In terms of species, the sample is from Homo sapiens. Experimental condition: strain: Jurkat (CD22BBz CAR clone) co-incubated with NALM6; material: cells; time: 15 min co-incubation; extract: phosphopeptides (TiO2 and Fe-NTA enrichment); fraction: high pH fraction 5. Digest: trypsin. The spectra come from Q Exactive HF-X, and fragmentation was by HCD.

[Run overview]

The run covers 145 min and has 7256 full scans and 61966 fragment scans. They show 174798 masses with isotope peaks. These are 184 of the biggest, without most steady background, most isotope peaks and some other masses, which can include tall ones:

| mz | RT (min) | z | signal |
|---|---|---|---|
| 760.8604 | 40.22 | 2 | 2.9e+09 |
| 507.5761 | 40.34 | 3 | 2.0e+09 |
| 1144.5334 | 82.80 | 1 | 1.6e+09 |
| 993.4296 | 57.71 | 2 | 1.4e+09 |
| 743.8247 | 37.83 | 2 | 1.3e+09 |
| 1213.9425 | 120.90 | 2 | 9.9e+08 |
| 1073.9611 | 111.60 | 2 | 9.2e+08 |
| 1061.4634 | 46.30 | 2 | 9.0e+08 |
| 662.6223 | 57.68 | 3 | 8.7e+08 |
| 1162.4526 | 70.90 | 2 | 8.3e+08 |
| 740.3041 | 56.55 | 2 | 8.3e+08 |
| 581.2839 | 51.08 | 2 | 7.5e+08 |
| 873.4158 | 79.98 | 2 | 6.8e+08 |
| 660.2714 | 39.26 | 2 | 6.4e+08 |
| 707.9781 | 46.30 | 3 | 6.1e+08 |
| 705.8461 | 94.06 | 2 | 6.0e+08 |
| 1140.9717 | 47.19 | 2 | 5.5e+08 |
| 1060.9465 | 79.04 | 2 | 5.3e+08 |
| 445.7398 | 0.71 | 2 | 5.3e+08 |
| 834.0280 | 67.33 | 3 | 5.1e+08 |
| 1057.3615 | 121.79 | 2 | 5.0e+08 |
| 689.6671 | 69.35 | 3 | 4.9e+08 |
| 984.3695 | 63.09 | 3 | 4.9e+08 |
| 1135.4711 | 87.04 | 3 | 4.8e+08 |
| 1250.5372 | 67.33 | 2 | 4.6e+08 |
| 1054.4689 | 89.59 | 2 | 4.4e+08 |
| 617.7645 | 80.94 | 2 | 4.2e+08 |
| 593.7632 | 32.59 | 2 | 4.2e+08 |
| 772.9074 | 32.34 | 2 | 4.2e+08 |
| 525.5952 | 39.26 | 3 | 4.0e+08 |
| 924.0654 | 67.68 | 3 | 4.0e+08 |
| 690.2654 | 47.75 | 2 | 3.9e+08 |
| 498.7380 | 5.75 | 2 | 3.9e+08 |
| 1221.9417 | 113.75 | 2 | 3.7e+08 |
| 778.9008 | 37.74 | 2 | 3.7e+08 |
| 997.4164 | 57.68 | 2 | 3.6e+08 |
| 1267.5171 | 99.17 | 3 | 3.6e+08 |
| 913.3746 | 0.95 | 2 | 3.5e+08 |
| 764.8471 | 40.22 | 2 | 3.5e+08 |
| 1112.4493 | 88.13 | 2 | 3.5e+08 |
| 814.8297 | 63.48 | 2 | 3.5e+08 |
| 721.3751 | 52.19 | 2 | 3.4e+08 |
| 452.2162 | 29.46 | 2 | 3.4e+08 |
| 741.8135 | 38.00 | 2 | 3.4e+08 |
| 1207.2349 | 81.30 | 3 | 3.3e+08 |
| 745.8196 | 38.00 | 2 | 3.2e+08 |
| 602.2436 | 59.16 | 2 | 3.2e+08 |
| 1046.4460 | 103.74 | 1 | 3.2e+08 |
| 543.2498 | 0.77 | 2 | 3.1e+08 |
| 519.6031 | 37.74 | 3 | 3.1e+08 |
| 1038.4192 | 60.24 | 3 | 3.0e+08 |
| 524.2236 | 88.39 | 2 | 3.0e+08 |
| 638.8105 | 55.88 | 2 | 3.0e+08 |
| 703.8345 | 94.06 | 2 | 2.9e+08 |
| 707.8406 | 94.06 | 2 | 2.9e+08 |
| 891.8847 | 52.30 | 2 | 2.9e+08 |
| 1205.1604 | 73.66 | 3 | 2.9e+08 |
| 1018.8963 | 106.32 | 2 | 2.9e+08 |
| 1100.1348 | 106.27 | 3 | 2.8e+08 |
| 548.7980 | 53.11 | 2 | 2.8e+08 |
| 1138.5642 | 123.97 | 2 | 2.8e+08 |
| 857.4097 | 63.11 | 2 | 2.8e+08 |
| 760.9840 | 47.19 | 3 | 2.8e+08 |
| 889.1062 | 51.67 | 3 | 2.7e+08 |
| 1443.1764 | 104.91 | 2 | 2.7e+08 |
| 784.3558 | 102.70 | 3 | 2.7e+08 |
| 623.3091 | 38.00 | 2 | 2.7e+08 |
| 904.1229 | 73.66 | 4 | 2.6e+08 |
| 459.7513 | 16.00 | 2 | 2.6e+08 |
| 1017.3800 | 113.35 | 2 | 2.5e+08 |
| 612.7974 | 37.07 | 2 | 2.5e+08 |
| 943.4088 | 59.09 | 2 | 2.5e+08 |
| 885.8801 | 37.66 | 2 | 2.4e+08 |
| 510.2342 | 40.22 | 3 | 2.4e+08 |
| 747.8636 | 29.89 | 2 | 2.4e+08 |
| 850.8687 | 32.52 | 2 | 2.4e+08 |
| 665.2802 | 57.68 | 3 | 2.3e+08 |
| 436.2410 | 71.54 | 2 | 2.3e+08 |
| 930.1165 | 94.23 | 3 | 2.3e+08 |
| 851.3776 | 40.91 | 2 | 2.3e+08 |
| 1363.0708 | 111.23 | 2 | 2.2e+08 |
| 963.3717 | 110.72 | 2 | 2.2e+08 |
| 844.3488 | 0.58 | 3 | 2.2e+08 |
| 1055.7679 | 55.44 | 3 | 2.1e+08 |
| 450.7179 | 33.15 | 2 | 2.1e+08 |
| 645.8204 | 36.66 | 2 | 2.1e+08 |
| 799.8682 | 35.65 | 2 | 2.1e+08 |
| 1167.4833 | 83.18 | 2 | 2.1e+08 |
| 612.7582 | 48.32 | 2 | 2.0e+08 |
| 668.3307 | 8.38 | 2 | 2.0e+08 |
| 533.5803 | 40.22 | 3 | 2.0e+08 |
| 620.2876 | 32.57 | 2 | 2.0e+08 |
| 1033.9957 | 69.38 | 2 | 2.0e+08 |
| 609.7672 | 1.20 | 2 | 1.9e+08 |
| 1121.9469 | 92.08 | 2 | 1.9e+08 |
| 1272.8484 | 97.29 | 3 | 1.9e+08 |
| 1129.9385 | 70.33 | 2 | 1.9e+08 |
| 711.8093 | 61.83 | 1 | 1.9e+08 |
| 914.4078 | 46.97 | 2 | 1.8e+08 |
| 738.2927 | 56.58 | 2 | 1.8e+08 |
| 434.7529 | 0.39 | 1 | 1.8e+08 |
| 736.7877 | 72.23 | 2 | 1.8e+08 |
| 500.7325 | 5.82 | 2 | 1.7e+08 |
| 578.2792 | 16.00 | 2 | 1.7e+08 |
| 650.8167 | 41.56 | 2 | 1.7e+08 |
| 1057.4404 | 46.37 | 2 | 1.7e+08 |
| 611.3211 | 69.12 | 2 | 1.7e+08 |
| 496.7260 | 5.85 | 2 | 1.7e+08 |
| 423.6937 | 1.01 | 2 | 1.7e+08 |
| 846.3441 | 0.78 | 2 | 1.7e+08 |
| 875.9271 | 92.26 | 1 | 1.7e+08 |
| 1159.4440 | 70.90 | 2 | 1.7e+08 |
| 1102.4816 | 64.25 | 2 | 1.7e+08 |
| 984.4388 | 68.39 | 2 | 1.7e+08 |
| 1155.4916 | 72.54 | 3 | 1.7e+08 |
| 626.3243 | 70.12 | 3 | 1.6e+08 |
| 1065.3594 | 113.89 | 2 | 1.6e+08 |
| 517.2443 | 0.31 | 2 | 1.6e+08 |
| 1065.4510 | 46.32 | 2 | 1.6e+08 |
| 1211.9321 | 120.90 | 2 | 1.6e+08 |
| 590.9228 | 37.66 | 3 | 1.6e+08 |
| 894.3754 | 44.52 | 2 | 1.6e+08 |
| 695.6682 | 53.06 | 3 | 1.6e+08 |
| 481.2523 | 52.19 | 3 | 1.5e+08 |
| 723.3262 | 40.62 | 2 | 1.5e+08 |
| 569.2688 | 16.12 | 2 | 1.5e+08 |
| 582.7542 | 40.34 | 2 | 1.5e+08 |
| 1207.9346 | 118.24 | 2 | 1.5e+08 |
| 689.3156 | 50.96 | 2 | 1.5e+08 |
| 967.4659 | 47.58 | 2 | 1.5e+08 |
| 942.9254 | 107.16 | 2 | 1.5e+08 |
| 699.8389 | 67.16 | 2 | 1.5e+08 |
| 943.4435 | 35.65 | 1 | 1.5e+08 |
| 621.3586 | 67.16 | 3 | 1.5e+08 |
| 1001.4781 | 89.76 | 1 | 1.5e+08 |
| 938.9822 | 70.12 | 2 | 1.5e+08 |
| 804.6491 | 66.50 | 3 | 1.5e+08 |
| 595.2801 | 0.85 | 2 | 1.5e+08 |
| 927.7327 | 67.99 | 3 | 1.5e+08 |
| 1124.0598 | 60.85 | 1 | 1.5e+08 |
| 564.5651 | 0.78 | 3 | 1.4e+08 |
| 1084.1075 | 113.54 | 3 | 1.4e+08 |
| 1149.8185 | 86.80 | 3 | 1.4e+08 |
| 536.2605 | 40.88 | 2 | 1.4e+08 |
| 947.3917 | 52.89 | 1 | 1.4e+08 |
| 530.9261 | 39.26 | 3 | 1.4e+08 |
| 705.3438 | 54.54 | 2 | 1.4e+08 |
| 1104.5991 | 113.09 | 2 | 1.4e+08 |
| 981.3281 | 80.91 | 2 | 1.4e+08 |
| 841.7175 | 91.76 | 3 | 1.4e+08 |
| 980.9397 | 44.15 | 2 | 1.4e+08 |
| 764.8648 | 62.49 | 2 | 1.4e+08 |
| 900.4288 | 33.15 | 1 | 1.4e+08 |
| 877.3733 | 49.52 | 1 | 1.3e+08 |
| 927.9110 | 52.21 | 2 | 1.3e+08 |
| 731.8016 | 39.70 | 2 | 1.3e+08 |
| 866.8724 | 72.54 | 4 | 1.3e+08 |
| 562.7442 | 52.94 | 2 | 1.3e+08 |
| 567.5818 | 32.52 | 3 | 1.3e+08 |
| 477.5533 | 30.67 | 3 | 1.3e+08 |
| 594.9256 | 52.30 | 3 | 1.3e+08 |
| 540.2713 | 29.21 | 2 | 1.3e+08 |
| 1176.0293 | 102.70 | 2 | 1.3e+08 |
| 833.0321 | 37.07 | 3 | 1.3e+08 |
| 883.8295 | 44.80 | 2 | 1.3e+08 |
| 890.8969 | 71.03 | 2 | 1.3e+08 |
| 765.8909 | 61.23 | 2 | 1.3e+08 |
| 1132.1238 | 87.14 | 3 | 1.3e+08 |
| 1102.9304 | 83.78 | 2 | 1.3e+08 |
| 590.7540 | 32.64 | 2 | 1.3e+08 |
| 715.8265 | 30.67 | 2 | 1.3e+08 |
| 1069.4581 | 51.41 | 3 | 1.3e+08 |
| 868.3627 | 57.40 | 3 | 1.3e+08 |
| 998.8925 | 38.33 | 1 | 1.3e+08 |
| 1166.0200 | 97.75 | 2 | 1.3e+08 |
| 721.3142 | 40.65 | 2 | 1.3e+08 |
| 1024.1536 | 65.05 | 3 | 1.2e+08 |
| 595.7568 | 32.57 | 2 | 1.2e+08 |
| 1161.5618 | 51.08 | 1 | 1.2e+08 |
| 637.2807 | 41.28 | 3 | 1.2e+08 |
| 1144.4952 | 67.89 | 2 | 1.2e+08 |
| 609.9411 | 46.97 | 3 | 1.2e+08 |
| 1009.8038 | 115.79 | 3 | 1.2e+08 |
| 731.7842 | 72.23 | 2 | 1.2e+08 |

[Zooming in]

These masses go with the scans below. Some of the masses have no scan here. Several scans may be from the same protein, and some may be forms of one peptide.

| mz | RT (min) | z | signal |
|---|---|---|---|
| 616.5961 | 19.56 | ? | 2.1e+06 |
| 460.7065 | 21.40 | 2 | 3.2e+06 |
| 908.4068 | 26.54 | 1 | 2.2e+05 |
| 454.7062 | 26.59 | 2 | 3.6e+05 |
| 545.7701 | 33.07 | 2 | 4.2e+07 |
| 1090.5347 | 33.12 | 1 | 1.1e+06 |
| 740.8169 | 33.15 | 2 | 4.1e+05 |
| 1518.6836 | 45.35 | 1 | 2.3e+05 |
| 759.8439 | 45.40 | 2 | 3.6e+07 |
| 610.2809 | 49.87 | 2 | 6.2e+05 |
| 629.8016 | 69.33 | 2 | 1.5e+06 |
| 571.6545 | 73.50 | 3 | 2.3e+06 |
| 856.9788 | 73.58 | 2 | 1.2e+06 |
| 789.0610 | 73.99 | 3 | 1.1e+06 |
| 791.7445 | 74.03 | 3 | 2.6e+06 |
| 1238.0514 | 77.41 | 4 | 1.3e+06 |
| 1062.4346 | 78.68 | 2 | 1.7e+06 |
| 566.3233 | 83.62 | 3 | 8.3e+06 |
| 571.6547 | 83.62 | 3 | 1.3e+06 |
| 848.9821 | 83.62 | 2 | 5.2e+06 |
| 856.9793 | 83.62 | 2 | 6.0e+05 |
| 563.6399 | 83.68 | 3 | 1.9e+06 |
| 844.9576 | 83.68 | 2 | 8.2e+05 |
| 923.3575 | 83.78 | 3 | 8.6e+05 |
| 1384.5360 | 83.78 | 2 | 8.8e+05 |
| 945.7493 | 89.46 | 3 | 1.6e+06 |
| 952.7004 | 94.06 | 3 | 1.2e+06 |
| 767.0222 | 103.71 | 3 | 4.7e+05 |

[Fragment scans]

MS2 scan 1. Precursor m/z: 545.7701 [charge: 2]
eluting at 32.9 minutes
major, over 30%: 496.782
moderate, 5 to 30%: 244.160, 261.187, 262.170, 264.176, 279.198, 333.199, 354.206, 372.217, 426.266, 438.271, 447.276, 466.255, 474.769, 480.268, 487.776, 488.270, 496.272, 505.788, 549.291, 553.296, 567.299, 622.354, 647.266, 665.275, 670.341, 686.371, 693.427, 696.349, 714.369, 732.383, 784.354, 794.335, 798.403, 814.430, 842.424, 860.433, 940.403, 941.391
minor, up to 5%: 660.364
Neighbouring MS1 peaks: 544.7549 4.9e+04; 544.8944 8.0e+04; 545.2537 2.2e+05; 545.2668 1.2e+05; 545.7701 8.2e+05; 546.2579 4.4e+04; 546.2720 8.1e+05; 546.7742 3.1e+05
Sequence: R[Label:13C(6)]TS[Phospho]FSFQK[Label:2H(4)] 0.95
Source protein: Target of rapamycin complex 2 subunit MAPKAP1 (MAPKAP1, Q9BPZ7)
Labelled peaks: y2 = 279.198, y3 = 426.266, y5 = 660.364, b2 = 264.176, b5 = 665.275, b7 = 940.403, y2-H2O = 261.187, y2-NH3 = 262.170, y4-NH3 = 496.272, b3-H3PO4 = 333.199, b4-H3PO4 = 480.268, b5-H3PO4 = 567.299, b5-H2O = 647.266, b6-H3PO4 = 714.369, b6-H2O = 794.335, b7-H3PO4 = 842.424, parent-H3PO4^2+ = 496.782

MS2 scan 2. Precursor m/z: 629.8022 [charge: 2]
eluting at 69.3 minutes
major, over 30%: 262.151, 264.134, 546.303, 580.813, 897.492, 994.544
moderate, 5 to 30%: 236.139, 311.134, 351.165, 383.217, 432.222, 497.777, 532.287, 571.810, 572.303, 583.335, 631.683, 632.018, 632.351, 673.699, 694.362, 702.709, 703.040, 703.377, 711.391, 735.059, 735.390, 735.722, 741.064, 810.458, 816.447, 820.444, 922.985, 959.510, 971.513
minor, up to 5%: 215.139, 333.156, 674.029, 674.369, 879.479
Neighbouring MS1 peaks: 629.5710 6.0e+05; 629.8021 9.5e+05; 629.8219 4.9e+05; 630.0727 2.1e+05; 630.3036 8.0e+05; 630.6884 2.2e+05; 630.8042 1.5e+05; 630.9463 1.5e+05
Sequence: S[Phospho]PPSVQSLAMR[Label:13C(6)] 0.99
Source protein: Histone-lysine N-methyltransferase EHMT2 (EHMT2, Q96KQ7)
Labelled peaks: y3 = 383.217, y5 = 583.335, y6 = 711.391, y7 = 810.458, y8 = 897.492, y9 = 994.544, y9^2+ = 497.777, y10^2+ = 546.303, y6-NH3 = 694.362, y8-H2O = 879.479, b3-H3PO4 = 264.134, b4-H3PO4 = 351.165, parent-H3PO4^2+ = 580.813

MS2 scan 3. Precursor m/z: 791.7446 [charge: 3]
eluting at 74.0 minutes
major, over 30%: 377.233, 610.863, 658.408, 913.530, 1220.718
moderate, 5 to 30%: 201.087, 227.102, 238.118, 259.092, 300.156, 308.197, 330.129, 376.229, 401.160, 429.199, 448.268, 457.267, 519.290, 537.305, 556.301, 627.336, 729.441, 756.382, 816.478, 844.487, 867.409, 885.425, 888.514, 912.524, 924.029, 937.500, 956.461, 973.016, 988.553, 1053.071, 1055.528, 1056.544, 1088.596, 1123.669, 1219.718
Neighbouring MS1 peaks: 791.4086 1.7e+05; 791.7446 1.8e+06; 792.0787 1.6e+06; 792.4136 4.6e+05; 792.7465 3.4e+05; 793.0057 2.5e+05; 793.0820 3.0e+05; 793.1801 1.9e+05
Sequence: VAEEAGEK[Label:2H(4)]GPT[Phospho]PPLPSAPLAPEK[Label:2H(4)] 0.99
Source protein: AT-rich interactive domain-containing protein 5B (ARID5B, Q14865)
Labelled peaks: y3 = 377.233, y4 = 448.268, y6 = 658.408, y7 = 729.441, y8 = 816.478, y9 = 913.530, y9^2+ = 457.267, y11 = 1123.669, y12 = 1220.718, y12^2+ = 610.863, y18^2+ = 937.500, y19^2+ = 973.016, b3 = 300.156, b4 = 429.199, y18-H3PO4^2+ = 888.514, y19-H3PO4^2+ = 924.029, y20-H3PO4^2+ = 988.553, y21-H3PO4^2+ = 1053.071, y22-H3PO4^2+ = 1088.596, b11-H3PO4 = 1055.528, internal AE = 201.087, internal PE = 227.102, internal EE = 259.092, internal PPL = 308.197, internal AEE = 330.129, internal PSAPLA = 537.305

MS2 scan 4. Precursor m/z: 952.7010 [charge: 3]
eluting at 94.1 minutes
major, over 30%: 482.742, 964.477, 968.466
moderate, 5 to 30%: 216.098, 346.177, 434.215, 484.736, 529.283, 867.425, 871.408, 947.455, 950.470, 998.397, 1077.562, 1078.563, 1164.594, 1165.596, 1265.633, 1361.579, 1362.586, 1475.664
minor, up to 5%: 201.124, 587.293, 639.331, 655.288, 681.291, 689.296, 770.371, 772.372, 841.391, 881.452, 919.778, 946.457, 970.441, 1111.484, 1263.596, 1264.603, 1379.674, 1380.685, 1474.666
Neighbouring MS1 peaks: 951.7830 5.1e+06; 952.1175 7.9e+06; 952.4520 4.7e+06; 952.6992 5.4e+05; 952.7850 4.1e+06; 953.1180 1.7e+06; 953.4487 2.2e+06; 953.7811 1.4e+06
Sequence: GQDT[Phospho]VAIEGFTDEEDTES[Phospho]GGEGQYR[Label:13C(6)] 0.25; GQDTVAIEGFTDEEDT[Phospho]ES[Phospho]GGEGQYR[Label:13C(6)] 0.20; GQDTVAIEGFT[Phospho]DEEDTES[Phospho]GGEGQYR[Label:13C(6)] 0.10
Positional isomers that this scan does not fully resolve.
Source protein: Glutamine and serine-rich protein 1 (QSER1, Q2KHR3), if the peptide is right
Labelled peaks under the best match: y4 = 529.283, y7 = 772.372, y8-H3PO4 = 841.391, y9-H3PO4 = 970.441

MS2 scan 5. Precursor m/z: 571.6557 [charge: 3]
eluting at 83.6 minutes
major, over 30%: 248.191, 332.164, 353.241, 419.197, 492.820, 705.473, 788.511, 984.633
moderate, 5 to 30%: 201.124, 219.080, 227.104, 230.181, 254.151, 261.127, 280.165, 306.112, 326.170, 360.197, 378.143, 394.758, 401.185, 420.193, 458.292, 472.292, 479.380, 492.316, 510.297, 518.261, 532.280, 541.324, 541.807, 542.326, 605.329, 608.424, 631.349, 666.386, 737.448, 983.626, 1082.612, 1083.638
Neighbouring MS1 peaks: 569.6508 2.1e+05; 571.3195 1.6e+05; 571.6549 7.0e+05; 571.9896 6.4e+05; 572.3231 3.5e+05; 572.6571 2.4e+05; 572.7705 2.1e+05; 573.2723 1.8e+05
Sequence: LSAM[Oxidation]LVPVT[Phospho]PEVK[Label:2H(4)]PK[Label:2H(4)] 0.99
Source protein: High mobility group nucleosome-binding domain-containing protein 5 (HMGN5, P82970)
Labelled peaks: y2 = 248.191, y4 = 479.380, y5 = 608.424, y6 = 705.473, y6^2+ = 353.241, y9 = 1082.612, y9^2+ = 541.807, b2 = 201.124, b4 = 419.197, b5 = 532.280, b6 = 631.349, y2-H2O = 230.181, y7-H3PO4 = 788.511, y7-H3PO4^2+ = 394.758, y9-H3PO4 = 984.633, y9-H3PO4^2+ = 492.820, b3-H2O = 254.151, b4-H2O = 401.185, internal AM[Oxidation] = 219.080, internal PE = 227.104, internal M[Oxidation]L = 261.127, internal SAM[Oxidation] = 306.112, internal PEV = 326.170, internal AM[Oxidation]L = 332.164, internal M[Oxidation]LV = 360.197, internal PVT[Phospho] = 378.143, internal PEVK[Label:2H(4)] = 458.292

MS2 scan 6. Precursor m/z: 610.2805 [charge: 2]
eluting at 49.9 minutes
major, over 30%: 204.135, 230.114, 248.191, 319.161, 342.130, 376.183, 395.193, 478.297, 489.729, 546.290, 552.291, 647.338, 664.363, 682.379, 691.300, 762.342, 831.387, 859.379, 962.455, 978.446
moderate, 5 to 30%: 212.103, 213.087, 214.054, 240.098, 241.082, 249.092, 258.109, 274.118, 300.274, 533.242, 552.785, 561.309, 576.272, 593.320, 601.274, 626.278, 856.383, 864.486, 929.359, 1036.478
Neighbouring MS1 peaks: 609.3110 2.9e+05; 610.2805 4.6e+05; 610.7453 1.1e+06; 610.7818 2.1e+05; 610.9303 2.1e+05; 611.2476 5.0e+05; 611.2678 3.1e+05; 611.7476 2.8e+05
Sequence: QETVADFT[Phospho]PK[Label:2H(4)] 0.99
Source protein: Pre-mRNA-processing factor 40 homolog A (PRPF40A, O75400)
Labelled peaks: y2 = 248.191, y4 = 576.272, y5 = 691.300, y6 = 762.342, y8 = 962.455, b2 = 258.109, y4-H3PO4 = 478.297, y5-H3PO4 = 593.320, y6-H3PO4 = 664.363, y8-H3PO4 = 864.486, b2-H2O = 240.098, b2-NH3 = 241.082, b3-NH3 = 342.130, b6-H2O = 626.278, a2 = 230.114, parent-H2O^2+ = 601.274

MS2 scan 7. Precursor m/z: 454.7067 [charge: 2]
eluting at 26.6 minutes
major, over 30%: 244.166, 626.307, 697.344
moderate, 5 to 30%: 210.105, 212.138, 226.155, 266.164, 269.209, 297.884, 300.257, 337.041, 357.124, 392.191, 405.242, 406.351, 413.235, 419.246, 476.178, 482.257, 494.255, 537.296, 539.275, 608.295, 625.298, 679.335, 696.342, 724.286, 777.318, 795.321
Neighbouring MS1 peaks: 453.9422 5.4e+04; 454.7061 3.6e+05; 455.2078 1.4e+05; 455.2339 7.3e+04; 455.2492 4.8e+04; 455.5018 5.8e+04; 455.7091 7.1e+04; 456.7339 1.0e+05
Sequence: LASGS[Phospho]FDK[Label:2H(4)] 0.95
Source protein: THO complex subunit 3 (THOC3, Q96J01) (or a close relative)
Labelled peaks: y2 = 266.164, y3 = 413.235, y6 = 724.286, y7 = 795.321, y4-H3PO4 = 482.257, y5-H3PO4 = 539.275, y6-H3PO4 = 626.307, y7-H3PO4 = 697.344, y7-H2O = 777.318, a3 = 244.166

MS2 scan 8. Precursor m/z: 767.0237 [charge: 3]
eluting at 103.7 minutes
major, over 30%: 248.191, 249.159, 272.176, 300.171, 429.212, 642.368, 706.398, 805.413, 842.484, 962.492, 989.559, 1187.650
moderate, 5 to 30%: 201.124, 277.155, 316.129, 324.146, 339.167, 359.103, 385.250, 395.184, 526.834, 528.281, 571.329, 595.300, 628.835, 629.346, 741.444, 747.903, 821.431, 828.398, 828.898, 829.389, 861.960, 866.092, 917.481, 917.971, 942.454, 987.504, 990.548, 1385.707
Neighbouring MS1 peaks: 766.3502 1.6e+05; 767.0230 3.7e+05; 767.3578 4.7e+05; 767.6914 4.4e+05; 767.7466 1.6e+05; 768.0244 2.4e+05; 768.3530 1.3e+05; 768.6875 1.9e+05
Sequence: LWEVQC[Carbamidomethyl]ES[Phospho]PTFTVAWHPK[Label:2H(4)] 0.99
Source protein: THO complex subunit 3 (THOC3, Q96J01)
Labelled peaks: y2 = 248.191, y3 = 385.250, y4 = 571.329, y5 = 642.368, y7 = 842.484, y8 = 989.559, y10 = 1187.650, b2 = 300.171, b3 = 429.212, b4 = 528.281, y11-H3PO4^2+ = 628.835, y12-H3PO4 = 1385.707, a2 = 272.176, internal TV = 201.124, internal WE = 316.129, internal WH = 324.146, internal AWH = 395.184

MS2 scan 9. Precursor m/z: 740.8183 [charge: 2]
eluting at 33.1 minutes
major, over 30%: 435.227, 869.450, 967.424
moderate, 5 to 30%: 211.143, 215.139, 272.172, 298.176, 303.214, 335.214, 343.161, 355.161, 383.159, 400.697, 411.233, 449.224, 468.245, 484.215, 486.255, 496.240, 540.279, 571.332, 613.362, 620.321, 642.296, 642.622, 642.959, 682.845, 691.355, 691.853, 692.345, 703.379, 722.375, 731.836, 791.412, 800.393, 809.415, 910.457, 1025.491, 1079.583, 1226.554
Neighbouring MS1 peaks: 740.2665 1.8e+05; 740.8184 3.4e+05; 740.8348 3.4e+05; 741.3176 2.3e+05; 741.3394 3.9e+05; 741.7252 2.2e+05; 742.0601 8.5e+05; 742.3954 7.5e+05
Sequence: GVSNDTSS[Phospho]LETER[Label:13C(6)] 0.75; GVSNDTS[Phospho]SLETER[Label:13C(6)] 0.15
Positional isomers that this scan does not fully resolve.
Source protein: Histone-lysine N-methyltransferase EHMT2 (EHMT2, Q96KQ7)
Labelled peaks under the best match: y3 = 411.233, y4 = 540.279, y6-H3PO4 = 722.375, y7-H3PO4 = 809.415, y8-H3PO4 = 910.457, y9-H3PO4 = 1025.491, y11-H3PO4 = 1226.554

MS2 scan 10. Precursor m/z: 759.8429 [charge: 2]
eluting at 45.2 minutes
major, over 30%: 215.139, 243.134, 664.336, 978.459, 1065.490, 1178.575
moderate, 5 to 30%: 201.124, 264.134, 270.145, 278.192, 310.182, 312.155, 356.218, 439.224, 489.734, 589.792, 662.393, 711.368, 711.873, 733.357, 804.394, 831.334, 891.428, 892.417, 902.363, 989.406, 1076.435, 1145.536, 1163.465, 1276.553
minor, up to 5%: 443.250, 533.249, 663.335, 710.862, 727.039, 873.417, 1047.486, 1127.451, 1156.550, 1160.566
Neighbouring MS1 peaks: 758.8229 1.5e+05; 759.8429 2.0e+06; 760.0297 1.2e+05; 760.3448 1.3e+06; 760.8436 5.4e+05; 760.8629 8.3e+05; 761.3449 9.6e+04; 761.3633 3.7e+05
Sequence: LELSSSAS[Phospho]PQEER[Label:13C(6)] 0.99
Source protein: Activating molecule in BECN1-regulated autophagy protein 1 (AMBRA1, Q9C0C7)
Labelled peaks: y2 = 310.182, y3 = 439.224, y5 = 664.336, y6 = 831.334, y7 = 902.363, y8 = 989.406, y9 = 1076.435, y10 = 1163.465, y11 = 1276.553, b2 = 243.134, b3 = 356.218, b4 = 443.250, y6-H3PO4 = 733.357, y7-H3PO4 = 804.394, y8-H3PO4 = 891.428, y9-H3PO4 = 978.459, y9-H3PO4^2+ = 489.734, y10-H3PO4 = 1065.490, y10-H3PO4^2+ = 533.249, y11-H3PO4 = 1178.575, y11-H3PO4^2+ = 589.792, a2 = 215.139, internal LS = 201.124

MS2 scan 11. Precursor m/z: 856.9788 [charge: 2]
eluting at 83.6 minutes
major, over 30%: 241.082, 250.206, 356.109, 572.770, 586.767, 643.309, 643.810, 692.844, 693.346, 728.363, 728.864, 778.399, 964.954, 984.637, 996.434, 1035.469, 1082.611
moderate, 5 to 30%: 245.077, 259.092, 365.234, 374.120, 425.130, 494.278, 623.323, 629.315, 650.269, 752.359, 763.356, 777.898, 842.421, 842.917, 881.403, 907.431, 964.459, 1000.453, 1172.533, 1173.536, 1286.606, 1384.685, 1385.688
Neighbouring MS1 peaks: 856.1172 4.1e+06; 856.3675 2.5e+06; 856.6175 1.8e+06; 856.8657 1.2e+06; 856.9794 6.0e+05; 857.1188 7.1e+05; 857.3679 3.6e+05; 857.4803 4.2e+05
Sequence: LSAM[Oxidation]LVPVT[Phospho]PEVK[Label:2H(4)]PK[Label:2H(4)] 0.60
Source protein: High mobility group nucleosome-binding domain-containing protein 5 (HMGN5, P82970), if the peptide is right
Labelled peaks: y9 = 1082.611, y9-H3PO4 = 984.637

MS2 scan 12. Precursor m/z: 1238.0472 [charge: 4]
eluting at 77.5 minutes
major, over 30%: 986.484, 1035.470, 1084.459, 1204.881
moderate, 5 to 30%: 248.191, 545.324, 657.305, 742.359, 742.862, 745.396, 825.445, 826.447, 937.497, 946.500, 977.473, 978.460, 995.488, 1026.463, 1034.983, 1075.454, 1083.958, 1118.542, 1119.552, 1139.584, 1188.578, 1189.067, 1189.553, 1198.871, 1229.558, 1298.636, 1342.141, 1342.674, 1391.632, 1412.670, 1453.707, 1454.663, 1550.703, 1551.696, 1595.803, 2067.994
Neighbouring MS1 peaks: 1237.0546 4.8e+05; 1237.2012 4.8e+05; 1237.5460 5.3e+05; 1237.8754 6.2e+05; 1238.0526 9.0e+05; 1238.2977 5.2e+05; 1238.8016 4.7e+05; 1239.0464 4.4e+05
Sequence: no peptide assigned

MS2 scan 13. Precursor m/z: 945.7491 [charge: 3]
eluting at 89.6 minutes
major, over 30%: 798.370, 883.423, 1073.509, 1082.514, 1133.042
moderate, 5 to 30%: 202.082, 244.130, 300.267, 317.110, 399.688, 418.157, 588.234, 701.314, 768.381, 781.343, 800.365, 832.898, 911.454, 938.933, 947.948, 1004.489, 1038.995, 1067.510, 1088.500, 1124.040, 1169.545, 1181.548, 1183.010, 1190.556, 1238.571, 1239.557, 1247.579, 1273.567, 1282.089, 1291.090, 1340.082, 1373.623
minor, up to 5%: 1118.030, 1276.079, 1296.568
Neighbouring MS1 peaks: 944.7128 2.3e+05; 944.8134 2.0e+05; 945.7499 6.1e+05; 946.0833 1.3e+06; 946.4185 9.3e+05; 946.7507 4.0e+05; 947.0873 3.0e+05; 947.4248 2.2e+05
Sequence: GVSNDTSS[Phospho]LETER[Label:13C(6)]GFEELPLC[Carbamidomethyl]SC[Carbamidomethyl]R[Label:13C(6)] 0.90; GVSNDTS[Phospho]SLETER[Label:13C(6)]GFEELPLC[Carbamidomethyl]SC[Carbamidomethyl]R[Label:13C(6)] 0.05
Positional isomers that this scan does not fully resolve.
Source protein: Histone-lysine N-methyltransferase EHMT2 (EHMT2, Q96KQ7)
Labelled peaks under the best match: y4 = 588.234, y5 = 701.314, y6 = 798.370, y6^2+ = 399.688, y7 = 911.454, y9 = 1169.545, y11 = 1373.623, y12^2+ = 768.381, y13^2+ = 832.898, y14^2+ = 883.423, y15^2+ = 947.948, y16^2+ = 1004.489, y20^2+ = 1239.557, y21^2+ = 1296.568, y22^2+ = 1340.082, b3 = 244.130, y6-NH3 = 781.343, y15-H2O^2+ = 938.933, y17-H3PO4^2+ = 1038.995, y18-H3PO4^2+ = 1082.514, y19-H3PO4^2+ = 1133.042, y20-H3PO4^2+ = 1190.556, y21-H3PO4^2+ = 1247.579, y22-H3PO4^2+ = 1291.090, internal SN = 202.082, internal SND = 317.110, internal SNDT = 418.157

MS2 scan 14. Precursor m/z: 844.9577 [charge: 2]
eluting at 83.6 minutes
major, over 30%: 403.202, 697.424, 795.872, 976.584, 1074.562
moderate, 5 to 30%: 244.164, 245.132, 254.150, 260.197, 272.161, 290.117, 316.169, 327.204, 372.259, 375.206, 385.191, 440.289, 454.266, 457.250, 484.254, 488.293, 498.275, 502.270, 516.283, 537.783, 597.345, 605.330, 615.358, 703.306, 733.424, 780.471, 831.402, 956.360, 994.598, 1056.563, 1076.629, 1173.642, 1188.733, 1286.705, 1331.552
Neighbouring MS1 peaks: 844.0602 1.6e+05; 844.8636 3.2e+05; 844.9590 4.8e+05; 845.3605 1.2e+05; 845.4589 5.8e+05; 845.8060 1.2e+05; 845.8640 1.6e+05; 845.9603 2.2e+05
Sequence: LSAMLVPVT[Phospho]PEVKPK 0.99
Source protein: High mobility group nucleosome-binding domain-containing protein 5 (HMGN5, P82970)
Labelled peaks: y2 = 244.164, y3 = 372.259, y6 = 697.424, y9 = 1074.562, y9^2+ = 537.783, y10 = 1173.642, y11 = 1286.705, b3 = 272.161, b4 = 403.202, b5 = 516.283, b6 = 615.358, y7-H3PO4 = 780.471, y9-H3PO4 = 976.584, y9-H2O = 1056.563, y11-H3PO4 = 1188.733, b3-H2O = 254.150, b4-H2O = 385.191, b5-H2O = 498.275, b6-H2O = 597.345, a4 = 375.206, a5 = 488.293, internal ML = 245.132, internal SAM = 290.117, internal AML = 316.169, internal PEVK = 454.266, internal PVT[Phospho]PEV = 703.306

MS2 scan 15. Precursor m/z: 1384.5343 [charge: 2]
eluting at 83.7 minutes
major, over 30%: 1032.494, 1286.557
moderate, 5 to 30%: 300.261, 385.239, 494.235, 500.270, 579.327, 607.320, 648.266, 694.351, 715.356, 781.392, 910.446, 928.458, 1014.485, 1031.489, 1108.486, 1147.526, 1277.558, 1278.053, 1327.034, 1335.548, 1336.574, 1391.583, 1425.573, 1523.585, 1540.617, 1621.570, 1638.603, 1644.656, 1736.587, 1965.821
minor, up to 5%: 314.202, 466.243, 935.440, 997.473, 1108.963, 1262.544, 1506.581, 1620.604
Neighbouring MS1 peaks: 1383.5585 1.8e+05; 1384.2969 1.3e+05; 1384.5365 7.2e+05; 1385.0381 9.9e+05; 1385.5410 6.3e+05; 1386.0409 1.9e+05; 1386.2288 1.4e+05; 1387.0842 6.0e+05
Sequence: NLEHLSSFS[Phospho]S[Phospho]DEDDPGYSQDAYK[Label:2H(4)] 0.95
Source protein: Glutamine and serine-rich protein 1 (QSER1, Q2KHR3)
Labelled peaks: y2 = 314.202, y3 = 385.239, y4 = 500.270, y6 = 715.356, y8 = 935.440, y9 = 1032.494, y10 = 1147.526, y11 = 1262.544, y12 = 1391.583, b4 = 494.235, b5 = 607.320, b6 = 694.351, b7 = 781.392, b8 = 928.458, b13 = 1621.570, b14 = 1736.587, y9-H2O = 1014.485, b8-H2O = 910.446, b9-H3PO4 = 997.473, b13-H3PO4 = 1523.585, b14-H3PO4 = 1638.603, a4 = 466.243, a5 = 579.327, parent-H3PO4^2+ = 1335.548, internal PGYSQD = 648.266

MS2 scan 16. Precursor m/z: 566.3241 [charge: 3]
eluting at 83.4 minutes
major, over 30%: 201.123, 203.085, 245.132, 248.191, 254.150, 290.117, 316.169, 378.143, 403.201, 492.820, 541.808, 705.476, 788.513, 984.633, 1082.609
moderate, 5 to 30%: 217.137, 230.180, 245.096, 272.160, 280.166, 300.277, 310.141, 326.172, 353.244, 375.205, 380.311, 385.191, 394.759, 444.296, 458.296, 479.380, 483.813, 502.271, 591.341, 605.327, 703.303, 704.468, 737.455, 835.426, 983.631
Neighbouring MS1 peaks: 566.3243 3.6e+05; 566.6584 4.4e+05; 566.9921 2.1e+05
Compared with scan 14, the neutral mass is about 8.05 Da heavier. Shared peaks include scan 14's b3 and b4. Moved by the same mass, divided by the ion's charge: that scan's y3 to 380.311, y6 to 705.476, y9 to 1082.609, y9^2+ to 541.808.
Sequence: LSAMLVPVT[Phospho]PEVK[Label:2H(4)]PK[Label:2H(4)] 0.99
Source protein: High mobility group nucleosome-binding domain-containing protein 5 (HMGN5, P82970)
Labelled peaks: y2 = 248.191, y3 = 380.311, y4 = 479.380, y6 = 705.476, y6^2+ = 353.244, y9 = 1082.609, y9^2+ = 541.808, y10^2+ = 591.341, b2 = 201.123, b3 = 272.160, b4 = 403.201, y2-H2O = 230.180, y7-H3PO4 = 788.513, y7-H3PO4^2+ = 394.759, y8-H3PO4^2+ = 444.296, y9-H3PO4 = 984.633, y9-H3PO4^2+ = 492.820, b3-H2O = 254.150, b4-H2O = 385.191, a4 = 375.205, internal AM = 203.085, internal ML-CO = 217.137, internal ML = 245.132, internal SAM = 290.117, internal AML = 316.169, internal PEV = 326.172, internal PVT[Phospho] = 378.143, internal PVT[Phospho]PEV = 703.303

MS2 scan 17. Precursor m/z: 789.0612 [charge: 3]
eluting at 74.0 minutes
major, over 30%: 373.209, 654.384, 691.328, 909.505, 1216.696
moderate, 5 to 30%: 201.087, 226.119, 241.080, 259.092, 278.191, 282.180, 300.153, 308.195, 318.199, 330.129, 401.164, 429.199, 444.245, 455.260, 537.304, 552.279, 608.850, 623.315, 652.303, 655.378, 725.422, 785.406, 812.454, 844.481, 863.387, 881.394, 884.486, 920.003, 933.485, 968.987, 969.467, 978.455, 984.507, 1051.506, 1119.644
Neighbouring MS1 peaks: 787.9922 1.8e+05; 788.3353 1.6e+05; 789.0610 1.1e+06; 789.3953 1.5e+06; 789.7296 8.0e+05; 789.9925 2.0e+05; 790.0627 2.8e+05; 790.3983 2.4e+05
Relative to scan 3, this peptide measures about 8.05 Da lighter. The peaks in common include scan 3's b3 and b4. Shifted by that mass, divided by the ion's charge: that scan's y18^2+ to 933.485, y19^2+ to 968.987.
Sequence: VAEEAGEKGPT[Phospho]PPLPSAPLAPEK 0.99
Source protein: AT-rich interactive domain-containing protein 5B (ARID5B, Q14865)
Labelled peaks: y3 = 373.209, y4 = 444.245, y6 = 654.384, y7 = 725.422, y8 = 812.454, y9 = 909.505, y9^2+ = 455.260, y11 = 1119.644, y12 = 1216.696, y12^2+ = 608.850, y18^2+ = 933.485, y19^2+ = 968.987, b3 = 300.153, b4 = 429.199, y18-H3PO4^2+ = 884.486, y19-H3PO4^2+ = 920.003, b11-H3PO4 = 1051.506, b13-H3PO4^2+ = 623.315, internal AE = 201.087, internal EE-H2O = 241.080, internal EE = 259.092, internal APL = 282.180, internal PPL = 308.195, internal AEE = 330.129, internal PSAPLA = 537.304

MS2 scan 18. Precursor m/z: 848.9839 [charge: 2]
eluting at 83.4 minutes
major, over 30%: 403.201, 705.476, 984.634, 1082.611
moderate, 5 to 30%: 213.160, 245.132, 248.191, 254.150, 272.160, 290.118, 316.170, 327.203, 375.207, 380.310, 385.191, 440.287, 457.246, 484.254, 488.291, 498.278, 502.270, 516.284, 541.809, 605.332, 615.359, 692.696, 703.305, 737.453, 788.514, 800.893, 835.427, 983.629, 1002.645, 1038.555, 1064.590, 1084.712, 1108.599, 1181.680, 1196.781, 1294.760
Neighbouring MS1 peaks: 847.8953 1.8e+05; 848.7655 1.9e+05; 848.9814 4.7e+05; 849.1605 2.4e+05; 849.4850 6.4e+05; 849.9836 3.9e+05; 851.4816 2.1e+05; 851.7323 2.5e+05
Same neutral mass as scan 16, at another charge and at about the same time. Shared peaks include that scan's b3, b4, y2, y3, y6, y9 and y9^2+.
Sequence: LSAMLVPVT[Phospho]PEVK[Label:2H(4)]PK[Label:2H(4)] 0.99
Source protein: High mobility group nucleosome-binding domain-containing protein 5 (HMGN5, P82970)
Labelled peaks: y2 = 248.191, y3 = 380.310, y6 = 705.476, y9 = 1082.611, y9^2+ = 541.809, y10 = 1181.680, y11 = 1294.760, b3 = 272.160, b4 = 403.201, b5 = 516.284, b6 = 615.359, y7-H3PO4 = 788.514, y9-H3PO4 = 984.634, y9-H2O = 1064.590, y11-H3PO4 = 1196.781, b3-H2O = 254.150, b4-H2O = 385.191, b5-H2O = 498.278, a4 = 375.207, a5 = 488.291, internal LV = 213.160, internal ML = 245.132, internal SAM = 290.118, internal AML = 316.170, internal PVT[Phospho]PEV = 703.305

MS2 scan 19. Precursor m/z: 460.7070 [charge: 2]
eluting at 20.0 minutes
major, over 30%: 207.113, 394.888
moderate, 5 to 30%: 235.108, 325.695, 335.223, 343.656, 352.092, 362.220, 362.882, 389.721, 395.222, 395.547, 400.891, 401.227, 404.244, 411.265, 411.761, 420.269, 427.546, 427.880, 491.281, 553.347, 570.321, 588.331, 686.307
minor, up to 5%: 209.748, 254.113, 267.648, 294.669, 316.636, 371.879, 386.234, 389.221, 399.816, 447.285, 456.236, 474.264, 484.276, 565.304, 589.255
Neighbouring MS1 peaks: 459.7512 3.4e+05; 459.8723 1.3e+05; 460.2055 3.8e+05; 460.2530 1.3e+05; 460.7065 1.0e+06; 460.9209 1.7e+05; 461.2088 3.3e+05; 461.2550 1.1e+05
Sequence: SFPSS[Phospho]PSK[Label:2H(4)] 0.90; SFPS[Phospho]SPSK[Label:2H(4)] 0.10
Positional isomers that this scan does not fully resolve.
Source protein: Histone-lysine N-methyltransferase EHMT2 (EHMT2, Q96KQ7)
Labelled peaks under the best match: y3 = 335.223, y5 = 589.255, y6 = 686.307, y6^2+ = 343.656, b2 = 235.108, y4-H3PO4 = 404.244, y5-H3PO4 = 491.281, y6-H3PO4 = 588.331, y6-H3PO4^2+ = 294.669, a2 = 207.113, internal PSS[Phospho] = 352.092

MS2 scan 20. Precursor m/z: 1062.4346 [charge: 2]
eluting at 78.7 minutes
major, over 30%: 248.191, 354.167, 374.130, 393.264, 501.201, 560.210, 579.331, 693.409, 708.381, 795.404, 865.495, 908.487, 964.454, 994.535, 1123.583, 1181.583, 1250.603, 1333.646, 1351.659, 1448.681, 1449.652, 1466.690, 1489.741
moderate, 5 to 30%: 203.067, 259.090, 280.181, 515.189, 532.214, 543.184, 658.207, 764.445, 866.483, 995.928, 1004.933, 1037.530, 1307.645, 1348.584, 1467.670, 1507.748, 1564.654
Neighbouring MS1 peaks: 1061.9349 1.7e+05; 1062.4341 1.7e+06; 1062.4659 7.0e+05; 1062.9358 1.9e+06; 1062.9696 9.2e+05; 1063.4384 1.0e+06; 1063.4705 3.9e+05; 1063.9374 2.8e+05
Sequence: DSGNWDTS[Phospho]GSELSEGELEK[Label:2H(4)] 0.95
Source protein: Pre-mRNA-processing factor 40 homolog A (PRPF40A, O75400)
Labelled peaks: y2 = 280.181, y3 = 393.264, y5 = 579.331, y6 = 708.381, y7 = 795.404, y8 = 908.487, y9 = 1037.530, y11 = 1181.583, y12 = 1348.584, y14 = 1564.654, y18^2+ = 1004.933, b2 = 203.067, b4 = 374.130, b5 = 560.210, y12-H3PO4 = 1250.603, y13-H3PO4 = 1351.659, y14-H3PO4 = 1466.690, y18-H2O^2+ = 995.928, b5-NH3 = 543.184, b6-NH3 = 658.207, a5 = 532.214

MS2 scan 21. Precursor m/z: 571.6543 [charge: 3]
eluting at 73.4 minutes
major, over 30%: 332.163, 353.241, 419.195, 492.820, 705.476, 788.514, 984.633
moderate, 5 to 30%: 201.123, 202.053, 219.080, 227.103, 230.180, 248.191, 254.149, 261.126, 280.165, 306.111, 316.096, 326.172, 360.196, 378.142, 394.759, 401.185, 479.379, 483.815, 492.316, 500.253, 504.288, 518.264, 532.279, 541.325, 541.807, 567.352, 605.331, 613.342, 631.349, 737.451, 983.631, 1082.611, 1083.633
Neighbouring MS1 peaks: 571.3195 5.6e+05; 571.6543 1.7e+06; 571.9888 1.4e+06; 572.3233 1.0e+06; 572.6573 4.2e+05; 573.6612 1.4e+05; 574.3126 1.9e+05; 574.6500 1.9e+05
The same precursor as scan 5, but 10 min earlier. Shared peaks include that scan's b5, b6, y2, y4, y6, y6^2+, y9 and y9^2+.
Sequence: LSAM[Oxidation]LVPVT[Phospho]PEVK[Label:2H(4)]PK[Label:2H(4)] 0.99
Source protein: High mobility group nucleosome-binding domain-containing protein 5 (HMGN5, P82970)
Labelled peaks: y2 = 248.191, y4 = 479.379, y6 = 705.476, y6^2+ = 353.241, y9 = 1082.611, y9^2+ = 541.807, b2 = 201.123, b4 = 419.195, b5 = 532.279, b6 = 631.349, y2-H2O = 230.180, y7-H3PO4 = 788.514, y7-H3PO4^2+ = 394.759, y9-H3PO4 = 984.633, y9-H3PO4^2+ = 492.820, b3-H2O = 254.149, b4-H2O = 401.185, b6-CH4SO = 567.352, b6-H2O = 613.342, a5 = 504.288, internal AM[Oxidation] = 219.080, internal PE = 227.103, internal M[Oxidation]L = 261.126, internal SAM[Oxidation] = 306.111, internal PEV = 326.172, internal AM[Oxidation]L = 332.163, internal M[Oxidation]LV = 360.196, internal PVT[Phospho] = 378.142

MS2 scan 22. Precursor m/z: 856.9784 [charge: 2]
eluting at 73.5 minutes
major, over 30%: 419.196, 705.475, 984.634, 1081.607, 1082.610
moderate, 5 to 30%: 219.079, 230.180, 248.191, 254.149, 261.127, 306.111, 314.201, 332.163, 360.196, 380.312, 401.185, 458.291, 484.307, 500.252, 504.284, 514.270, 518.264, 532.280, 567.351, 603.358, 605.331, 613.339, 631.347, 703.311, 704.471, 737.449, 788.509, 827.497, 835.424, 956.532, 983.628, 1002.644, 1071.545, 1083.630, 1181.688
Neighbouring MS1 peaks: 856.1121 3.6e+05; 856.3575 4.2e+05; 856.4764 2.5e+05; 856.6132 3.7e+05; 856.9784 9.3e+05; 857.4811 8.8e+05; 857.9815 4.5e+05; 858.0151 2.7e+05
The same neutral mass as scan 21, at another charge and at about the same time. The peaks in common include scan 21's b4, b5, b6, y2, y6 and y9.
Sequence: LSAM[Oxidation]LVPVT[Phospho]PEVK[Label:2H(4)]PK[Label:2H(4)] 0.99
Source protein: High mobility group nucleosome-binding domain-containing protein 5 (HMGN5, P82970)
Labelled peaks: y2 = 248.191, y3 = 380.312, y6 = 705.475, y9 = 1082.610, y10 = 1181.688, b4 = 419.196, b5 = 532.280, b6 = 631.347, y2-H2O = 230.180, y7-H3PO4 = 788.509, y9-H3PO4 = 984.634, b3-H2O = 254.149, b4-H2O = 401.185, b5-H2O = 514.270, b6-CH4SO = 567.351, b6-H2O = 613.339, a5 = 504.284, a6 = 603.358, internal AM[Oxidation] = 219.079, internal M[Oxidation]L = 261.127, internal SAM[Oxidation] = 306.111, internal AM[Oxidation]L = 332.163, internal M[Oxidation]LV = 360.196, internal PEVK[Label:2H(4)] = 458.291, internal PVT[Phospho]PEV = 703.311

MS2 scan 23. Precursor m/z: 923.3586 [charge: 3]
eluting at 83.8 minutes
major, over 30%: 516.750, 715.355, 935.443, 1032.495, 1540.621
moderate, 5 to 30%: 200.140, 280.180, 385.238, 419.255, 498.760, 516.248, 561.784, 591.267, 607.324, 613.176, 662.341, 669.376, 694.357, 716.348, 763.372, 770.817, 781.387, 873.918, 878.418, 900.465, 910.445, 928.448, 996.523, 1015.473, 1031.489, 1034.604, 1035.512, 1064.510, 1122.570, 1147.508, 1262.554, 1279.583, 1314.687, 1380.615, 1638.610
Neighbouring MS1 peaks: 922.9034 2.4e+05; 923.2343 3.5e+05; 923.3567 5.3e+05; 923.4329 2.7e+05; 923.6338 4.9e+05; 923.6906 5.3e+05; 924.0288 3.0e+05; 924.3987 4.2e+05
Same neutral mass as scan 15, at another charge and at about the same time. The peaks in common include that scan's b7, b8, y3, y6, y8, y9, y10 and y11.
Sequence: NLEHLSSFS[Phospho]S[Phospho]DEDDPGYSQDAYK[Label:2H(4)] 0.80; NLEHLSS[Phospho]FSS[Phospho]DEDDPGYSQDAYK[Label:2H(4)] 0.05; NLEHLSS[Phospho]FS[Phospho]SDEDDPGYSQDAYK[Label:2H(4)] 0.05
Positional isomers that this scan does not fully resolve.
Source protein: Glutamine and serine-rich protein 1 (QSER1, Q2KHR3)
Labelled peaks under the best match: y3 = 385.238, y6 = 715.355, y7 = 878.418, y8 = 935.443, y9 = 1032.495, y9^2+ = 516.750, y10 = 1147.508, y11 = 1262.554, b5 = 607.324, b6 = 694.357, b7 = 781.387, b8 = 928.448, y9-NH3 = 1015.473, b7-H2O = 763.372, b8-H2O = 910.445, b14-H3PO4 = 1638.610, a2 = 200.140

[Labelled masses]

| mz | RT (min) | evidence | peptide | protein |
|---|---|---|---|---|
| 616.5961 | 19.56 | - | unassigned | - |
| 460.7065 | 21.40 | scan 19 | SFPSS[Phospho]PSK[Label:2H(4)] (site uncertain) | EHMT2 |
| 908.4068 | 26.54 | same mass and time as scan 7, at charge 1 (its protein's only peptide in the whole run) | LASGS[Phospho]FDK[Label:2H(4)] | THOC3 (or a close relative) (rests on one peptide) |
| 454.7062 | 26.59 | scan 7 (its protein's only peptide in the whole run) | LASGS[Phospho]FDK[Label:2H(4)] | THOC3 (or a close relative) (rests on one peptide) |
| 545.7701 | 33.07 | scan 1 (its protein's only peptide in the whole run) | R[Label:13C(6)]TS[Phospho]FSFQK[Label:2H(4)] | MAPKAP1 (rests on one peptide) |
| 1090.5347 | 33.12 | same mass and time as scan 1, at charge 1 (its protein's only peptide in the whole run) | R[Label:13C(6)]TS[Phospho]FSFQK[Label:2H(4)] | MAPKAP1 (rests on one peptide) |
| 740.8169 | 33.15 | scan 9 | GVSNDTSS[Phospho]LETER[Label:13C(6)] (site uncertain) | EHMT2 |
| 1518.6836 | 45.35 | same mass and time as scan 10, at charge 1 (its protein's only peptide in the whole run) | LELSSSAS[Phospho]PQEER[Label:13C(6)] | AMBRA1 (rests on one peptide) |
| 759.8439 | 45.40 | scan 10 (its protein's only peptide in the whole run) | LELSSSAS[Phospho]PQEER[Label:13C(6)] | AMBRA1 (rests on one peptide) |
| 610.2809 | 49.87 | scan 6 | QETVADFT[Phospho]PK[Label:2H(4)] | PRPF40A |
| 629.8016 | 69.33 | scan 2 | S[Phospho]PPSVQSLAMR[Label:13C(6)] | EHMT2 |
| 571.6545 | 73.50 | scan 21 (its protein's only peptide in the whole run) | LSAM[Oxidation]LVPVT[Phospho]PEVK[Label:2H(4)]PK[Label:2H(4)] | HMGN5 (rests on one peptide) |
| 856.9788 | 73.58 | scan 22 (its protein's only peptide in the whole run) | LSAM[Oxidation]LVPVT[Phospho]PEVK[Label:2H(4)]PK[Label:2H(4)] | HMGN5 (rests on one peptide) |
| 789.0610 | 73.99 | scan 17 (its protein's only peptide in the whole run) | VAEEAGEKGPT[Phospho]PPLPSAPLAPEK | ARID5B (rests on one peptide) |
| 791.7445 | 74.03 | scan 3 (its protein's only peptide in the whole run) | VAEEAGEK[Label:2H(4)]GPT[Phospho]PPLPSAPLAPEK[Label:2H(4)] | ARID5B (rests on one peptide) |
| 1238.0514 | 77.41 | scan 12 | unassigned | - |
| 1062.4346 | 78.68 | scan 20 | DSGNWDTS[Phospho]GSELSEGELEK[Label:2H(4)] | PRPF40A |
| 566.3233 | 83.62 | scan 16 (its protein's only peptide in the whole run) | LSAMLVPVT[Phospho]PEVK[Label:2H(4)]PK[Label:2H(4)] | HMGN5 (rests on one peptide) |
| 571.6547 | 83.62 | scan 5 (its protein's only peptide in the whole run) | LSAM[Oxidation]LVPVT[Phospho]PEVK[Label:2H(4)]PK[Label:2H(4)] | HMGN5 (rests on one peptide) |
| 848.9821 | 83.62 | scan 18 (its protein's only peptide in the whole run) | LSAMLVPVT[Phospho]PEVK[Label:2H(4)]PK[Label:2H(4)] | HMGN5 (rests on one peptide) |
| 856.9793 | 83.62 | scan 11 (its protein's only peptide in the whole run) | LSAM[Oxidation]LVPVT[Phospho]PEVK[Label:2H(4)]PK[Label:2H(4)] (uncertain) | HMGN5, if the peptide is right (rests on one peptide) |
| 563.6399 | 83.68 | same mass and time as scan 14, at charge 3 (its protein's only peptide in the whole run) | LSAMLVPVT[Phospho]PEVKPK | HMGN5 (rests on one peptide) |
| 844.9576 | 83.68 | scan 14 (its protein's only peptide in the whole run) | LSAMLVPVT[Phospho]PEVKPK | HMGN5 (rests on one peptide) |
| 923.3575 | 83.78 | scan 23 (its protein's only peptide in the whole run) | NLEHLSSFS[Phospho]S[Phospho]DEDDPGYSQDAYK[Label:2H(4)] (site uncertain) | QSER1 (rests on one peptide) |
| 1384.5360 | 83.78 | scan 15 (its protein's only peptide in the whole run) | NLEHLSSFS[Phospho]S[Phospho]DEDDPGYSQDAYK[Label:2H(4)] | QSER1 (rests on one peptide) |
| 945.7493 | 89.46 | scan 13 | GVSNDTSS[Phospho]LETER[Label:13C(6)]GFEELPLC[Carbamidomethyl]SC[Carbamidomethyl]R[Label:13C(6)] (site uncertain) | EHMT2 |
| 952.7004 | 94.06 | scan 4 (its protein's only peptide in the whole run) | GQDT[Phospho]VAIEGFTDEEDTES[Phospho]GGEGQYR[Label:13C(6)] (only a guess) | QSER1, if the peptide is right (rests on one peptide) |
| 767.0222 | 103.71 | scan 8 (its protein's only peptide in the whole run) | LWEVQC[Carbamidomethyl]ES[Phospho]PTFTVAWHPK[Label:2H(4)] | THOC3 (rests on one peptide) |

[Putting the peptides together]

- Scans 2, 9, 13 and 19: 4 peptides of Histone-lysine N-methyltransferase EHMT2 (EHMT2, Q96KQ7). These scans cover residues 115-122, 140-150 and 406-429 of its 1210 residues.
- Scans 6 and 20: 2 peptides of Pre-mRNA-processing factor 40 homolog A (PRPF40A, O75400). These scans cover residues 366-375 and 926-944 of its 957 residues.
- Scans 7 and 8: 2 peptides of THO complex subunit 3 (THOC3, Q96J01). These scans cover residues 70-77 and 301-318 of its 351 residues. 1 of the peptides could also come from a close relative.